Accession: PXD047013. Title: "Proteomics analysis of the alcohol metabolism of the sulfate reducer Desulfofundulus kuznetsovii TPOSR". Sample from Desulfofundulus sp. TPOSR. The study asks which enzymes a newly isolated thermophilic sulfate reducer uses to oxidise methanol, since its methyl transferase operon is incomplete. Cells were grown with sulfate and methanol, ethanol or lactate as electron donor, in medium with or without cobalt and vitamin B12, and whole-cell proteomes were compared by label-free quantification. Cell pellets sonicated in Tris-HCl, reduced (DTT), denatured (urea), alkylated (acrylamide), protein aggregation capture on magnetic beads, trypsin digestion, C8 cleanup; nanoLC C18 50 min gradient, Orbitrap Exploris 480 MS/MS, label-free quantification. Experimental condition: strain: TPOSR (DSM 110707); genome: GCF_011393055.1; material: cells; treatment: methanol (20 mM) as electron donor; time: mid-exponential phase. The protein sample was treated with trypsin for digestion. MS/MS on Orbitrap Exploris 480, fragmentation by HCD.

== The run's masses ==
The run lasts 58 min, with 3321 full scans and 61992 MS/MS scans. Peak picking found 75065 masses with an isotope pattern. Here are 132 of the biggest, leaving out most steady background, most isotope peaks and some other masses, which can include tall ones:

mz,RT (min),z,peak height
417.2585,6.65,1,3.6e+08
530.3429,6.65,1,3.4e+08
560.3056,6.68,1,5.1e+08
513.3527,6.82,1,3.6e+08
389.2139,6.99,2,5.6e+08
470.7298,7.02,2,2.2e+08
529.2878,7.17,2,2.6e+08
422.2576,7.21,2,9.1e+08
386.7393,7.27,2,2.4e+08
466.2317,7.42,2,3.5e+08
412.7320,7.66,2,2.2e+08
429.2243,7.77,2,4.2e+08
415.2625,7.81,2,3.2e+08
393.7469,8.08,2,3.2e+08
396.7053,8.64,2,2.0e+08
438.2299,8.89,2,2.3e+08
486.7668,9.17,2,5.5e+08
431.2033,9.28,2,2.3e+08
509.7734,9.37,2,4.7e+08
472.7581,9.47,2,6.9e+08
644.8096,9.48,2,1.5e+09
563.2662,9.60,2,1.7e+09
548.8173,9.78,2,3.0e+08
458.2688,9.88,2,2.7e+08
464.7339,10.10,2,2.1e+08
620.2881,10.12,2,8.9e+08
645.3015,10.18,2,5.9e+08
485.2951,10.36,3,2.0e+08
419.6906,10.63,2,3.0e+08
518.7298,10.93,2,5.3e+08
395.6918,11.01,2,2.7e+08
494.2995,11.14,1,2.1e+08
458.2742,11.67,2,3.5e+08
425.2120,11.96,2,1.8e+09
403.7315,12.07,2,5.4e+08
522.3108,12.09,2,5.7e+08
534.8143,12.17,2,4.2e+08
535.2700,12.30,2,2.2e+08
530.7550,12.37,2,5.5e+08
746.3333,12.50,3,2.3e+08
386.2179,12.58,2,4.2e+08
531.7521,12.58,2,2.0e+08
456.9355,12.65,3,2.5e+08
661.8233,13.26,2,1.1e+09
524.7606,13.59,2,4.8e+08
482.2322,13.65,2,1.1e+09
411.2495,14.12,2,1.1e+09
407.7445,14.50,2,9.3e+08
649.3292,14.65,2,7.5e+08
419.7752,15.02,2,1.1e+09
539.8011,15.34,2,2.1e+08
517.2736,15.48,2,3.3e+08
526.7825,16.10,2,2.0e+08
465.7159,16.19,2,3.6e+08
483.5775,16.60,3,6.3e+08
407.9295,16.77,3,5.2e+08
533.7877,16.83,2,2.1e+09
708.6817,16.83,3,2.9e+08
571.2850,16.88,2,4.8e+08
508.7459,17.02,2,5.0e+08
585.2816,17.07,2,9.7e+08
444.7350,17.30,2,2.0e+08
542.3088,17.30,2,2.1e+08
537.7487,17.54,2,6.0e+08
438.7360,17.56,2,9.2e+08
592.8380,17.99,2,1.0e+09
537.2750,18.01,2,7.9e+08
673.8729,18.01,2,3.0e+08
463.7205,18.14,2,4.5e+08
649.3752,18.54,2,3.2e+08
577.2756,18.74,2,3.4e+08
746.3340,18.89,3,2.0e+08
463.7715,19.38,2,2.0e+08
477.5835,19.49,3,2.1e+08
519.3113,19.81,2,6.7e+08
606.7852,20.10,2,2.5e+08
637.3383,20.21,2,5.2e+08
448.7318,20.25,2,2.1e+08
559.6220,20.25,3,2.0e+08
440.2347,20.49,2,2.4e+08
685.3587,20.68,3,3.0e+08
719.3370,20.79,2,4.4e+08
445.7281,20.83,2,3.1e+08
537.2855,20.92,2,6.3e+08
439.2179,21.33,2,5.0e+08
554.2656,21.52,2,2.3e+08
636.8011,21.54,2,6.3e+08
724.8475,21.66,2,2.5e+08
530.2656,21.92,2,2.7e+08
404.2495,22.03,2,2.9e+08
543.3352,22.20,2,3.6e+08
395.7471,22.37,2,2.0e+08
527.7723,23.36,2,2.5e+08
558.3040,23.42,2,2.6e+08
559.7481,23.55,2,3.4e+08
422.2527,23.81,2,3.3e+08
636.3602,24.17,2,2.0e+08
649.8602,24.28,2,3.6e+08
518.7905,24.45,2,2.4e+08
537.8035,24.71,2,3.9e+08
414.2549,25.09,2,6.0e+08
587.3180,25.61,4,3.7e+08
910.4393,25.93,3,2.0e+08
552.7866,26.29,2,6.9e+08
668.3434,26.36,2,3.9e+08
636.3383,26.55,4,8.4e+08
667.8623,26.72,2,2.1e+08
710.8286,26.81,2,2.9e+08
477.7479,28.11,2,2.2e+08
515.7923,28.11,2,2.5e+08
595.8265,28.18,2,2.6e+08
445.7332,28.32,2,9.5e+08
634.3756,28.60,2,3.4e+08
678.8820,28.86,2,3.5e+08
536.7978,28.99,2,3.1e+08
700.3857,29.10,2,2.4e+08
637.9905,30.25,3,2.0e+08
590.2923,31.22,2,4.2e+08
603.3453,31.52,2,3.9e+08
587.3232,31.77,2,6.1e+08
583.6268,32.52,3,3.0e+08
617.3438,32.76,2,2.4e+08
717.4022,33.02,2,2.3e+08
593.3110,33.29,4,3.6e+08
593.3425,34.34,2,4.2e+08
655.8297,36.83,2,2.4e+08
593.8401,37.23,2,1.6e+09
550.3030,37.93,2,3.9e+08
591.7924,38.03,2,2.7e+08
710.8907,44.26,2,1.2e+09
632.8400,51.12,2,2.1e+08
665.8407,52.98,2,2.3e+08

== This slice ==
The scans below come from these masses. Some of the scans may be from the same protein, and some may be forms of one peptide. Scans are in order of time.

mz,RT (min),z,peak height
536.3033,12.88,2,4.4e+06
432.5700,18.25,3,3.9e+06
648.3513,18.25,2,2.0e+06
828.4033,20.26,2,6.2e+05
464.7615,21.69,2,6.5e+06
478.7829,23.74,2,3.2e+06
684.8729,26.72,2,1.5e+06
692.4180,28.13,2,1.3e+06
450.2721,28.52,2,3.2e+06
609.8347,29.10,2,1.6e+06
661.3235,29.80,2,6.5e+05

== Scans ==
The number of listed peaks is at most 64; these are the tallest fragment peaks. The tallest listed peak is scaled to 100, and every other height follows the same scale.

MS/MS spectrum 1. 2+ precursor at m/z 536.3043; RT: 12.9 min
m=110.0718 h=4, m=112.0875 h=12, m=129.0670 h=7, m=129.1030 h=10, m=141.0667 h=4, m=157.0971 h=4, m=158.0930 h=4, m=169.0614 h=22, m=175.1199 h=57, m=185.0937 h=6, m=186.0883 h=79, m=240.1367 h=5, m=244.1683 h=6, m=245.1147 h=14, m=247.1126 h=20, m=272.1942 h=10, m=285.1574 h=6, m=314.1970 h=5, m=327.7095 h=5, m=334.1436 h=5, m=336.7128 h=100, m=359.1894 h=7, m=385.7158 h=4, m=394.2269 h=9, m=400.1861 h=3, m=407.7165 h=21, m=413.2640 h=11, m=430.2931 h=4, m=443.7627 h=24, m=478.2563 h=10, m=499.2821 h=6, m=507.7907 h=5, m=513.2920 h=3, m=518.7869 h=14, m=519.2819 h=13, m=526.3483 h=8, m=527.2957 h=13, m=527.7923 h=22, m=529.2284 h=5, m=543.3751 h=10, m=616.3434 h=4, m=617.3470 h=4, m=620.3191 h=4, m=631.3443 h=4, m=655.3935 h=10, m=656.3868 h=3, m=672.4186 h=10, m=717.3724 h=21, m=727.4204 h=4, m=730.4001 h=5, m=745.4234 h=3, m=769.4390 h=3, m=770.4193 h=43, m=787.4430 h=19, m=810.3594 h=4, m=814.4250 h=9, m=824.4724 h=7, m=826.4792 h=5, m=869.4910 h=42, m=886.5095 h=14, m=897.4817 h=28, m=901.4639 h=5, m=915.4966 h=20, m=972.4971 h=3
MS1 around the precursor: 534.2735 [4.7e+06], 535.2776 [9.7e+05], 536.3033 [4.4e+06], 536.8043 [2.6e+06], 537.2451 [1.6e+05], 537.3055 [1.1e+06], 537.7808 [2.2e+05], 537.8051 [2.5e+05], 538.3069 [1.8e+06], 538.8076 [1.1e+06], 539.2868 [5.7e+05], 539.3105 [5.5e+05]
Peaks accounted for: y1 = 175.1199 | y3 = 430.2931 | y4 = 543.3751 | y4^2 = 272.1942 | y5 = 672.4186 | y5^2 = 336.7128 | y6 = 787.4430 | y6^2 = 394.2269 | y7 = 886.5095 | y7^2 = 443.7627 | y8^2 = 507.7907 | b2 = 186.0883 | b3 = 285.1574 | b4 = 400.1861 | b5 = 529.2284 | b8 = 897.4817 | y2-NH3 = 314.1970 | y3-NH3 = 413.2640 | y4-NH3 = 526.3483 | y5-NH3 = 655.3935 | y5-H2O^2 = 327.7095 | y6-H2O = 769.4390 | y6-NH3 = 770.4193 | y6-NH3^2 = 385.7158 | y7-NH3 = 869.4910 | y8-NH3^2 = 499.2821 | b2-NH3 = 169.0614 | a2 = 158.0930 | precursor-H2O^2 = 527.2957 | precursor-NH3^2 = 527.7923 | immonium R-NH3 = 112.0875
Assignment: GQVDEIVRR
Confidence: confident
Protein: Type III pantothenate kinase (coaX, A0A1M6JX74, Desulfofundulus thermosubterraneus)

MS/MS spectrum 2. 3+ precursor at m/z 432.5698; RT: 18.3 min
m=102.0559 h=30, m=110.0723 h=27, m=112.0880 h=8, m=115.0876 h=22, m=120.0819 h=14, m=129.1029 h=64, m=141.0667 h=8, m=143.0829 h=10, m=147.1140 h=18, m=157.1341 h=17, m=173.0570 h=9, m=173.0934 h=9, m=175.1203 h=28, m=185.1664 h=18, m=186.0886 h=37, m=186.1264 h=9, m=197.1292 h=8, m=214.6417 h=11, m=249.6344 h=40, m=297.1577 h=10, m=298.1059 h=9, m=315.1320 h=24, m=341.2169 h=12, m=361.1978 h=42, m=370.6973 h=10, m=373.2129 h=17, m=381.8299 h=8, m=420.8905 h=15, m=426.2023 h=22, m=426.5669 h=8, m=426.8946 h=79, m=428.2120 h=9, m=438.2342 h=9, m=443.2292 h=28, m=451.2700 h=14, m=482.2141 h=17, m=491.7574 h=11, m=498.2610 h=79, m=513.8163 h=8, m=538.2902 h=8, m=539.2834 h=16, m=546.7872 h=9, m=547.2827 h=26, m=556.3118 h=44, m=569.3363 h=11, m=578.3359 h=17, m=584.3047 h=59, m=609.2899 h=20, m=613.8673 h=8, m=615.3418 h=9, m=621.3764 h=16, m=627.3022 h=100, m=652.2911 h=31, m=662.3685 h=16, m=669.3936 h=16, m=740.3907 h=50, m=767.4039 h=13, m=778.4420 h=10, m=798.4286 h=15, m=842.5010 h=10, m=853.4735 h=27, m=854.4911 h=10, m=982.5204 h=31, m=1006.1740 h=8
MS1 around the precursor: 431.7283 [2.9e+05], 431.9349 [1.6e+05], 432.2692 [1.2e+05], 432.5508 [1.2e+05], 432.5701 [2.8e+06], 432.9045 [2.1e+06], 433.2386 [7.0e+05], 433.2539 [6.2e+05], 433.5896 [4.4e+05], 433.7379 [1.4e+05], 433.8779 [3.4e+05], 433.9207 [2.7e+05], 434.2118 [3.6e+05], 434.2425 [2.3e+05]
Peaks accounted for: y1 = 175.1203 | y2 = 361.1978 | y3 = 498.2610 | y3^2 = 249.6344 | y4 = 627.3022 | y5 = 740.3907 | y5^2 = 370.6973 | y6 = 853.4735 | y7 = 982.5204 | y7^2 = 491.7574 | y9^2 = 584.3047 | b2 = 186.1264 | b4 = 443.2292 | b5 = 556.3118 | b6 = 669.3936 | b7 = 798.4286 | y4-H2O = 609.2899 | y8-H2O^2 = 546.7872 | y8-NH3^2 = 547.2827 | b3-NH3 = 297.1577 | b4-NH3 = 426.2023 | b5-NH3 = 539.2834 | precursor-H2O^3 = 426.5669 | precursor-NH3^3 = 426.8946 | int(GQ) = 186.0886 | int(GQE) = 315.1320 | immonium E = 102.0559 | immonium H = 110.0723 | immonium R-NH3 = 112.0880
Assignment: KGQELLEHWR
Confidence: confident
Protein: Type III pantothenate kinase (coaX, A0A1M6JX74, Desulfofundulus thermosubterraneus)

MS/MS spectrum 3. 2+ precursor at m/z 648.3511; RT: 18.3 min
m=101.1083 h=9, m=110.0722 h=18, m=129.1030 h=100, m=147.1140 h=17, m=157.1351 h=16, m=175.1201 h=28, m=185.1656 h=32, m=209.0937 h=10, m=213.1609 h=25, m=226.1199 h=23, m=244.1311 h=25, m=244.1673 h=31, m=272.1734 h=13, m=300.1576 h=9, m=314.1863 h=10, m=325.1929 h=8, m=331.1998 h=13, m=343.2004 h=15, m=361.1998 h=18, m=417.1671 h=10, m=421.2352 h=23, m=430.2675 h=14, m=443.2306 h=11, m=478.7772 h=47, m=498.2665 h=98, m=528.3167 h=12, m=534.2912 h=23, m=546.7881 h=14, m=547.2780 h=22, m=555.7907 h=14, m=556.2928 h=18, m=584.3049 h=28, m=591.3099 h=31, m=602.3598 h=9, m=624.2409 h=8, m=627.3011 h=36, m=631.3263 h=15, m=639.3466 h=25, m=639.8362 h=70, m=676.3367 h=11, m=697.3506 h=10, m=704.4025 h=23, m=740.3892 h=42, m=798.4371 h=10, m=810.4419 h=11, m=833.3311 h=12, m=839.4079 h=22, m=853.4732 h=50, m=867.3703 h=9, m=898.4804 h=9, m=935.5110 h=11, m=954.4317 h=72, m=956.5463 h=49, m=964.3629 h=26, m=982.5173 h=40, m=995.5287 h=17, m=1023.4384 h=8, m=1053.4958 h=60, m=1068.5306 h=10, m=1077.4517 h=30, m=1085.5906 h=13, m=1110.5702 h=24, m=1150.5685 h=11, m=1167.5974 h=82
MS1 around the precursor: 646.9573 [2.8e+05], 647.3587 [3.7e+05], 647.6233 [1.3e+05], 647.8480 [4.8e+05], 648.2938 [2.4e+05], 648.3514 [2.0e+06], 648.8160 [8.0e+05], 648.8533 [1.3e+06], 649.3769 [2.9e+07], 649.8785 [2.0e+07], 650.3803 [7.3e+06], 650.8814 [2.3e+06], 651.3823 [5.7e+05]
The same neutral mass as scan 2, in a different charge state and at about the same time. Shared peaks include that scan's y1, y2, y3, y4, y5, y6, y7 and y9^2.
Peaks accounted for: y1 = 175.1201 | y2 = 361.1998 | y3 = 498.2665 | y4 = 627.3011 | y5 = 740.3892 | y6 = 853.4732 | y7 = 982.5173 | y8 = 1110.5702 | y8^2 = 555.7907 | y9 = 1167.5974 | y9^2 = 584.3049 | b3 = 314.1863 | b4 = 443.2306 | b7 = 798.4371 | b8 = 935.5110 | y8-H2O^2 = 546.7881 | y8-NH3^2 = 547.2780 | y9-NH3 = 1150.5685 | a1 = 101.1083 | precursor-H2O^2 = 639.3466 | precursor-NH3^2 = 639.8362 | immonium H = 110.0722 | y8^2 13C = 556.2928
Assignment: KGQELLEHWR
Confidence: confident
Protein: Type III pantothenate kinase (coaX, A0A1M6JX74, Desulfofundulus thermosubterraneus)

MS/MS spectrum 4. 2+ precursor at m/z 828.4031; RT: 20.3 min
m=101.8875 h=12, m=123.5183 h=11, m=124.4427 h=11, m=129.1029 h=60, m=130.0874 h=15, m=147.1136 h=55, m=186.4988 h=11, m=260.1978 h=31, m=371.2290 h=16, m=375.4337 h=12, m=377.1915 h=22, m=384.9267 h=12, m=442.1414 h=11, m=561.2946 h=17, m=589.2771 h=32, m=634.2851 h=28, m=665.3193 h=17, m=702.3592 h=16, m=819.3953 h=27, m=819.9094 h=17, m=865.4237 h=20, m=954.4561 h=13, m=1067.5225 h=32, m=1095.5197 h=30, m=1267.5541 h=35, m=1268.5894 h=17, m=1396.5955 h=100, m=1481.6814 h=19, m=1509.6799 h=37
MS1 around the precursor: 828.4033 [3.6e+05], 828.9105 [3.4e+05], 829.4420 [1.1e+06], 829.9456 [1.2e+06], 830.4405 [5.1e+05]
Peaks accounted for: y1 = 147.1136 | y2 = 260.1978 | y5 = 561.2946 | y8 = 954.4561 | y9 = 1067.5225 | b3 = 377.1915 | b5 = 589.2771 | b6 = 702.3592 | b7 = 865.4237 | b9 = 1095.5197 | b11 = 1267.5541 | b11^2 = 634.2851 | b12 = 1396.5955 | b13 = 1509.6799 | y1-H2O = 129.1029 | y1-NH3 = 130.0874 | y3-H2O = 371.2290 | precursor-H2O^2 = 819.3953
Assignment: YGRPDIYTEGDEIK
Confidence: confident
Protein: Endonuclease, Uma2 family (Restriction endonuclease fold) (SAMN02745219_00709, A0A1M6CNV7, Desulfofundulus thermosubterraneus)

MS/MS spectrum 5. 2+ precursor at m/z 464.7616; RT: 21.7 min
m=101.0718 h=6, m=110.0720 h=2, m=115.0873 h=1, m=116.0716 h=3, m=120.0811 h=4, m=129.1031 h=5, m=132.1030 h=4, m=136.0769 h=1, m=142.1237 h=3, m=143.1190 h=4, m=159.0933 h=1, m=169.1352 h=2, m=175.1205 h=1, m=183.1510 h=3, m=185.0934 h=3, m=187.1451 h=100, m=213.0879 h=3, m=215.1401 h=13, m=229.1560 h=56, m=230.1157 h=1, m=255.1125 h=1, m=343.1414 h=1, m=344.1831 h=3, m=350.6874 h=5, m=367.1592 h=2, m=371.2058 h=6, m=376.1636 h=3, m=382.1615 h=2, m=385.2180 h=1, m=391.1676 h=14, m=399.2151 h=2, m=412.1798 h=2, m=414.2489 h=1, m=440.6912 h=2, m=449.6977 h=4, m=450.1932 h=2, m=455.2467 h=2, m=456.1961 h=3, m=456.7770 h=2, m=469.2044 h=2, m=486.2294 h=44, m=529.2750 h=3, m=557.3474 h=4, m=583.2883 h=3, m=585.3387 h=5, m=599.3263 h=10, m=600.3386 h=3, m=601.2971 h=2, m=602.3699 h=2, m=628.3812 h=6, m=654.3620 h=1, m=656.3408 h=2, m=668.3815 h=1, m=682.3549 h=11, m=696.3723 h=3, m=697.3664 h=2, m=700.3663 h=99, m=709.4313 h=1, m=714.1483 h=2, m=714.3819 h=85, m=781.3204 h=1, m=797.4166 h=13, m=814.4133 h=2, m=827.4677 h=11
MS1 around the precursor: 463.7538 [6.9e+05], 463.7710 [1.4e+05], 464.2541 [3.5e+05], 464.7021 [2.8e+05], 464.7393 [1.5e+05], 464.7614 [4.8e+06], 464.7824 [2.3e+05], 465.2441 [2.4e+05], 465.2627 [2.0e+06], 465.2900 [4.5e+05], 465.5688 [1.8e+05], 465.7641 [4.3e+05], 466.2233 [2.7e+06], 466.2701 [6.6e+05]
Peaks accounted for: y1 = 132.1030 | y2 = 229.1560 | y3 = 344.1831 | y6 = 714.3819 | y7 = 827.4677 | b2 = 215.1401 | b5 = 585.3387 | b6 = 700.3663 | b6^2 = 350.6874 | b7 = 797.4166 | b7^2 = 399.2151 | y6-H2O = 696.3723 | b6-H2O = 682.3549 | a2 = 187.1451 | a5 = 557.3474 | int(DP-CO) = 185.0934 | int(DP) = 213.0879 | int(DRV) = 371.2058
Assignment: TIDRVDPL
Confidence: probable
Protein: Type III pantothenate kinase (coaX, A0A1M6JX74, Desulfofundulus thermosubterraneus)

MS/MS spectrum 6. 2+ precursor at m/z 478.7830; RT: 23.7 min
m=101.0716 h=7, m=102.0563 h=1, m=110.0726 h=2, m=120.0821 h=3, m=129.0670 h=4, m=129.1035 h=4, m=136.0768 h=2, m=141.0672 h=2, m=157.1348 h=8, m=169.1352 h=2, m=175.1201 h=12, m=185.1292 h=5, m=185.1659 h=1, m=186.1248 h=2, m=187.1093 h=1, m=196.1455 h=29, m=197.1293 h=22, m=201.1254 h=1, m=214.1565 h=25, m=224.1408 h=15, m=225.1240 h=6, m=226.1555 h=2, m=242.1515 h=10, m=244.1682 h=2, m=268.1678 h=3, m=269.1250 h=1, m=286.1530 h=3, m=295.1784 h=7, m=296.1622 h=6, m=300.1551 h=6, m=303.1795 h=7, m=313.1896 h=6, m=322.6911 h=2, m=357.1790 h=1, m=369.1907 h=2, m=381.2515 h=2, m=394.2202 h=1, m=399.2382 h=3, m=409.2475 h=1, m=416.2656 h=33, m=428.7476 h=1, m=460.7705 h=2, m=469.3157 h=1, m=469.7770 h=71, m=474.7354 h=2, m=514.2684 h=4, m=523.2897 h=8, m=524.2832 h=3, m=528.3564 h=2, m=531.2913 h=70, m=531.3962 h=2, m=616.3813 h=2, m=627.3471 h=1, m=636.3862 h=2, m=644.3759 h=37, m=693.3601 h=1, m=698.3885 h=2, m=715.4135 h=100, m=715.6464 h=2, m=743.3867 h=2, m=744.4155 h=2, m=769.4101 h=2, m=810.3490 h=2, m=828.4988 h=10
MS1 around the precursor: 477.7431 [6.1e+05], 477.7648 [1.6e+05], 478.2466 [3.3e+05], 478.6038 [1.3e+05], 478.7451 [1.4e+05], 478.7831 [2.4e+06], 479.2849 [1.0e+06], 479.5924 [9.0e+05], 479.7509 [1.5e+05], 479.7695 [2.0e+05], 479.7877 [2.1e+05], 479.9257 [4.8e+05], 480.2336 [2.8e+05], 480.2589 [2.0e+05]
Peaks accounted for: y1 = 175.1201 | y2 = 303.1795 | y3 = 416.2656 | y4 = 531.2913 | y5 = 644.3759 | y5^2 = 322.6911 | y6 = 715.4135 | y7 = 828.4988 | b2 = 242.1515 | b3 = 313.1896 | y2-NH3 = 286.1530 | y3-NH3 = 399.2382 | y4-NH3 = 514.2684 | y5-NH3 = 627.3471 | y6-NH3 = 698.3885 | b2-H2O = 224.1408 | b2-NH3 = 225.1240 | b3-H2O = 295.1784 | b3-NH3 = 296.1622 | b4-NH3 = 409.2475 | b5-H2O = 523.2897 | a1 = 101.0716 | a2 = 214.1565 | precursor-H2O^2 = 469.7770 | int(LA-CO) = 157.1348 | int(LA) = 185.1292 | int(ALD) = 300.1551 | int(DLQ) = 357.1790
Assignment: QLALDLQR
Confidence: confident
Protein: Stage 0 sporulation protein A homolog (SAMN02745219_02036, A0A1M6HLG3, Desulfofundulus thermosubterraneus)

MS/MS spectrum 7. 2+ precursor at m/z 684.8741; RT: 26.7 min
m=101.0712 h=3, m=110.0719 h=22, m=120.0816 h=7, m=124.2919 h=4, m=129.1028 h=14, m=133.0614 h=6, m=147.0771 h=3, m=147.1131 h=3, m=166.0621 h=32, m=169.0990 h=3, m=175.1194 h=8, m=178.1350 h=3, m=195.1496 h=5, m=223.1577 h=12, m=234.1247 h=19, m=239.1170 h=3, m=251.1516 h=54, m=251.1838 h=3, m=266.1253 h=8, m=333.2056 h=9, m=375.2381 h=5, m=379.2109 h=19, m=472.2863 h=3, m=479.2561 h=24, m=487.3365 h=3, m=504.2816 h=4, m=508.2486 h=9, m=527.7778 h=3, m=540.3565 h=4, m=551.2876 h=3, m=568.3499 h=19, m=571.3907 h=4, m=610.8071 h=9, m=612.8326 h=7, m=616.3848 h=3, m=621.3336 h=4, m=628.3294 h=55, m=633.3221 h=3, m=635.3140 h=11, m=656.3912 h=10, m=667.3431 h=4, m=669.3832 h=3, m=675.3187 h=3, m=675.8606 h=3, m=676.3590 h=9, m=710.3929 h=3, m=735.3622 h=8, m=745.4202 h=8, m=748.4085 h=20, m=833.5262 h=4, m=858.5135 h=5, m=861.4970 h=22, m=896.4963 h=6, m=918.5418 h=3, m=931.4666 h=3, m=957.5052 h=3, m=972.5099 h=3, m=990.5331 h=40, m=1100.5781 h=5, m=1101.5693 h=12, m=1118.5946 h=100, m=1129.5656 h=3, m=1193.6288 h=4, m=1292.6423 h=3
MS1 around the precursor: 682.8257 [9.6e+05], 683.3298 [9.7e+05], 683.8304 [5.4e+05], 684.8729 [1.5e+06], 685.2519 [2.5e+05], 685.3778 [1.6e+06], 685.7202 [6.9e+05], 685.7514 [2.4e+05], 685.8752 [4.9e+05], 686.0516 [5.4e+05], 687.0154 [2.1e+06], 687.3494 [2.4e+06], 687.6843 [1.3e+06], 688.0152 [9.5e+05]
Peaks accounted for: y1 = 175.1194 | y3 = 375.2381 | y4 = 504.2816 | y5 = 635.3140 | y6 = 748.4085 | y7 = 861.4970 | y8 = 990.5331 | y9 = 1118.5946 | y10^2 = 628.3294 | b2 = 251.1516 | b3 = 379.2109 | b4 = 508.2486 | b5 = 621.3336 | y8-H2O = 972.5099 | y9-H2O = 1100.5781 | y9-NH3 = 1101.5693 | y9-NH3^2 = 551.2876 | a2 = 223.1577 | precursor-H2O^2 = 675.8606 | precursor-NH3^2 = 676.3590 | int(HQ) = 266.1253 | immonium Q = 101.0712 | immonium H = 110.0719
Assignment: IHQEILMELSR
Confidence: confident
Protein: Endonuclease, Uma2 family (Restriction endonuclease fold) (SAMN02745219_00709, A0A1M6CNV7, Desulfofundulus thermosubterraneus)

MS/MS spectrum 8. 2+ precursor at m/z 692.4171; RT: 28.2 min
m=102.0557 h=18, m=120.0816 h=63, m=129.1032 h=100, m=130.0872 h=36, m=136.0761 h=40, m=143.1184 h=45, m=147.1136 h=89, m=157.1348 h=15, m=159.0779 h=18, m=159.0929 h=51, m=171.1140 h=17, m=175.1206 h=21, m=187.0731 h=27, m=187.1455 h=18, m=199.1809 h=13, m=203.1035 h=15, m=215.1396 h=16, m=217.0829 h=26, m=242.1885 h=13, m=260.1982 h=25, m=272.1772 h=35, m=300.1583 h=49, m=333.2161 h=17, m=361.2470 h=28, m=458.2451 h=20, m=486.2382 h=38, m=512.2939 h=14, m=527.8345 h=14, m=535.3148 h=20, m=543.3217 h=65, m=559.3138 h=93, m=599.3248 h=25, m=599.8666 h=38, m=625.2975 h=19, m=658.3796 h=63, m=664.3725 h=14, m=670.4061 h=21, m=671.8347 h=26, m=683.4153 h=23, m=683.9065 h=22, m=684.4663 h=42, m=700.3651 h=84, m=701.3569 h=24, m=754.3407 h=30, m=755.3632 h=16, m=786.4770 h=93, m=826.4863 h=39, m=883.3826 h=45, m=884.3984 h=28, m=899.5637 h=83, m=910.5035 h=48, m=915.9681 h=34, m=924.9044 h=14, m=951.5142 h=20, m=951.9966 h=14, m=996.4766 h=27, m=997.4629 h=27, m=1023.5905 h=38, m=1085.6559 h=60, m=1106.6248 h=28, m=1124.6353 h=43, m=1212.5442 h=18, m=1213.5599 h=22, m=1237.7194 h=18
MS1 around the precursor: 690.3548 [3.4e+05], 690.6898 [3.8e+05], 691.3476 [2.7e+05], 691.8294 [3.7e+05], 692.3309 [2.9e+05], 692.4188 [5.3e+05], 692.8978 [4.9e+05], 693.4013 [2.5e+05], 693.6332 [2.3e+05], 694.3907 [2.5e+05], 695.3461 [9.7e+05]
Relative to scan 5, this peptide measures about 455.31 Da heavier. Shared peaks include that scan's b2 and b6. Shifted by that mass: that scan's y2 to 684.4663 (y6 here).
Peaks accounted for: y1 = 147.1136 | y2 = 260.1982 | y3 = 361.2470 | y6 = 684.4663 | y9^2 = 527.8345 | b2 = 215.1396 | b6 = 700.3651 | b8 = 910.5035 | b9 = 1023.5905 | b9^2 = 512.2939 | b10 = 1124.6353 | b11 = 1237.7194 | y1-H2O = 129.1032 | y1-NH3 = 130.0872 | y2-H2O = 242.1885 | b10-H2O = 1106.6248 | a2 = 187.1455 | precursor-H2O^2 = 683.4153 | precursor-NH3^2 = 683.9065
Assignment: TIDRVDPLLTLK
Confidence: confident
Protein: Type III pantothenate kinase (coaX, A0A1M6JX74, Desulfofundulus thermosubterraneus)

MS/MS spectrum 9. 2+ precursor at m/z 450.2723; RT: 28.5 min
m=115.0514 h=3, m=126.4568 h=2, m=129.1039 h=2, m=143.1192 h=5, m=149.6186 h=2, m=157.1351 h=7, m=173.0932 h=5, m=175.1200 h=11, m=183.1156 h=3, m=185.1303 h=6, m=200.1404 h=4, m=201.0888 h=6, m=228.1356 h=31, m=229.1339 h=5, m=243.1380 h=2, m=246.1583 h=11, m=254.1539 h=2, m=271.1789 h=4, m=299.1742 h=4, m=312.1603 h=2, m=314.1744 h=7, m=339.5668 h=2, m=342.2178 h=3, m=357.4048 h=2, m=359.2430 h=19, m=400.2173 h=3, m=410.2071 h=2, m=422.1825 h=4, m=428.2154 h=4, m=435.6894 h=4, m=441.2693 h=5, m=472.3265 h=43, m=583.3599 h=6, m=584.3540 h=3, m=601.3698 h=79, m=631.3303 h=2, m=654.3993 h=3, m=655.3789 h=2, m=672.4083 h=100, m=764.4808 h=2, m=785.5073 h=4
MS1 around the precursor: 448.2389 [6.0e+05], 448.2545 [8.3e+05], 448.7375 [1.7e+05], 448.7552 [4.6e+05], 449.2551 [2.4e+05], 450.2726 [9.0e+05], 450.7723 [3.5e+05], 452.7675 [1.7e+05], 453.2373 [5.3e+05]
Peaks accounted for: y1 = 175.1200 | y2 = 246.1583 | y3 = 359.2430 | y4 = 472.3265 | y5 = 601.3698 | y6 = 672.4083 | b2 = 115.0514 | b3 = 228.1356 | b4 = 299.1742 | b5 = 428.2154 | y2-NH3 = 229.1339 | y3-NH3 = 342.2178 | y5-H2O = 583.3599 | y6-H2O = 654.3993 | y6-NH3 = 655.3789 | b5-H2O = 410.2071 | a3 = 200.1404 | a4 = 271.1789 | precursor-H2O^2 = 441.2693 | int(LA-CO) = 157.1351 | int(AE-CO) = 173.0932 | int(LA) = 185.1303 | int(AE) = 201.0888 | int(LAE) = 314.1744
Assignment: GGLAELIAR
Confidence: confident
Protein: Type III pantothenate kinase (coaX, A0A1M6JX74, Desulfofundulus thermosubterraneus)

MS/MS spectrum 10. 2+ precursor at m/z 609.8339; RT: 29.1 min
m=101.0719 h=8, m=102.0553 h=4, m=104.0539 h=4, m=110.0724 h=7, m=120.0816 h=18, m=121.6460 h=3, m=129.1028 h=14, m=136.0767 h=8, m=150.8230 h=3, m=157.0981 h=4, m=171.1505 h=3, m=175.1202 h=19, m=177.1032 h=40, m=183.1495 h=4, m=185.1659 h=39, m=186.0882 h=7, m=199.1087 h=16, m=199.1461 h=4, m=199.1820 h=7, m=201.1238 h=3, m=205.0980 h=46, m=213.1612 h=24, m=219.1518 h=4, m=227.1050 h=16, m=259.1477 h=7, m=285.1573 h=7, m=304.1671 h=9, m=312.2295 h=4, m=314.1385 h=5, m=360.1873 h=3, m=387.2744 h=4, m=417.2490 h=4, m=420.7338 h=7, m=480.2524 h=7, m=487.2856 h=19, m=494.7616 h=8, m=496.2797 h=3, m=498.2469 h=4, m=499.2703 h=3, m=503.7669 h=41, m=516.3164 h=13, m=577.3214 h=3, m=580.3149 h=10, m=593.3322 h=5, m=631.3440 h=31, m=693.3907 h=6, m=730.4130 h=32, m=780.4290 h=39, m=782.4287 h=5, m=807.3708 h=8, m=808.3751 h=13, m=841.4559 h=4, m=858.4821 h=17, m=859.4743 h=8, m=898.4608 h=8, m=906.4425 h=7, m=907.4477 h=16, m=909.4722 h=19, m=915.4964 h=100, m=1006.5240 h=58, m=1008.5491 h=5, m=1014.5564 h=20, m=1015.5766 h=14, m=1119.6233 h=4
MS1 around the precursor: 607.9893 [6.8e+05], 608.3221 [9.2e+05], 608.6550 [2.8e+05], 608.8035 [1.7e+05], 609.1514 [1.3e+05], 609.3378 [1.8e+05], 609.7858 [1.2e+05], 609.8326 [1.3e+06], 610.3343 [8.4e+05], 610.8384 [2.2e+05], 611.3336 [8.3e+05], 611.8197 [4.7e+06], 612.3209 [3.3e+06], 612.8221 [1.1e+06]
Peaks accounted for: y1 = 175.1202 | y3 = 387.2744 | y4 = 516.3164 | y5 = 631.3440 | y6 = 730.4130 | y8 = 915.4964 | y9 = 1014.5564 | b2 = 205.0980 | b3 = 304.1671 | y7-H2O^2 = 420.7338 | y8-NH3 = 898.4608 | y9-NH3^2 = 499.2703 | a2 = 177.1032 | int(VG-CO) = 129.1028 | int(VG) = 157.0981 | int(IV-CO) = 185.1659 | int(GQ) = 186.0882 | int(IV) = 213.1612 | int(VGQ) = 285.1573 | immonium Q = 101.0719 | immonium E = 102.0553 | immonium F = 120.0816
Assignment: GFVGQVDEIVR
Confidence: confident
Protein: Type III pantothenate kinase (coaX, A0A1M6JX74, Desulfofundulus thermosubterraneus)

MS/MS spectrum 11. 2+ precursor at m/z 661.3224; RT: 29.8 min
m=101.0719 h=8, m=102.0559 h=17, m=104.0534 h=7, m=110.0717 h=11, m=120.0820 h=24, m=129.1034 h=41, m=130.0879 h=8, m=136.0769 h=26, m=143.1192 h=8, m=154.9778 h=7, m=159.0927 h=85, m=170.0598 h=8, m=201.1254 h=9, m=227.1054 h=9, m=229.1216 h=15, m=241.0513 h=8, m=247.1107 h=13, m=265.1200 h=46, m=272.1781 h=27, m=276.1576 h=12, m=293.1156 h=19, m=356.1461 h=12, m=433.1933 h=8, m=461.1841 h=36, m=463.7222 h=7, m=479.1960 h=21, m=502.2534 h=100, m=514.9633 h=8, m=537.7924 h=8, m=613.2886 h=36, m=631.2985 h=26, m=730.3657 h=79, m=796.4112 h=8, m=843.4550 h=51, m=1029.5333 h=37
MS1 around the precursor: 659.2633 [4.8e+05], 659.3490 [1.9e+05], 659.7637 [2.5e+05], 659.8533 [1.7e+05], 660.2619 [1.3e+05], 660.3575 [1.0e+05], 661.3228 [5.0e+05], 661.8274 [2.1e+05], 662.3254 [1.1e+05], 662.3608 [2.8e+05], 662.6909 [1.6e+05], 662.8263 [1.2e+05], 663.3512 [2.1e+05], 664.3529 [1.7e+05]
Peaks accounted for: y2 = 276.1576 | y4 = 502.2534 | y5 = 631.2985 | y6 = 730.3657 | y7 = 843.4550 | y8 = 1029.5333 | b2 = 293.1156 | b3 = 479.1960 | y1-H2O = 129.1034 | y1-NH3 = 130.0879 | y5-H2O = 613.2886 | b3-H2O = 461.1841 | a1 = 102.0559 | a2 = 265.1200 | int(VE-CO) = 201.1254 | int(EP) = 227.1054 | int(VE) = 229.1216 | int(EPE) = 356.1461 | immonium Y = 136.0769 | immonium W = 159.0927
Assignment: EYWIVEPEEK
Confidence: confident
Protein: Endonuclease, Uma2 family (Restriction endonuclease fold) (SAMN02745219_00709, A0A1M6CNV7, Desulfofundulus thermosubterraneus)

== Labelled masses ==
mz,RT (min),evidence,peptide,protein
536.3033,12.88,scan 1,GQVDEIVRR,coaX
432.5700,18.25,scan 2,KGQELLEHWR,coaX
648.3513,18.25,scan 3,KGQELLEHWR,coaX
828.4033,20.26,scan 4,YGRPDIYTEGDEIK,"Endonuclease, Uma2 family (Restriction endonuclease fold) (A0A1M6CNV7)"
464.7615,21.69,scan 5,TIDRVDPL,coaX
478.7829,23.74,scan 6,QLALDLQR,Stage 0 sporulation protein A homolog (A0A1M6HLG3)
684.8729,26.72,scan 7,IHQEILMELSR,"Endonuclease, Uma2 family (Restriction endonuclease fold) (A0A1M6CNV7)"
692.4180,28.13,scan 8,TIDRVDPLLTLK,coaX
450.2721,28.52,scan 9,GGLAELIAR,coaX
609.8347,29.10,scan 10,GFVGQVDEIVR,coaX
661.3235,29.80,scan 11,EYWIVEPEEK,"Endonuclease, Uma2 family (Restriction endonuclease fold) (A0A1M6CNV7)"

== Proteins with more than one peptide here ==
- Scans 1, 2, 3, 5, 8, 9 and 10: 6 peptides of Type III pantothenate kinase (coaX, A0A1M6JX74, Desulfofundulus thermosubterraneus). These scans cover residues 18-27, 195-206, 221-229 and 233-244 of its 258 residues.
- Scans 4, 7 and 11: 3 peptides of Endonuclease, Uma2 family (Restriction endonuclease fold) (SAMN02745219_00709, A0A1M6CNV7, Desulfofundulus thermosubterraneus). These scans cover residues 43-53, 142-151 and 164-177 of its 192 residues.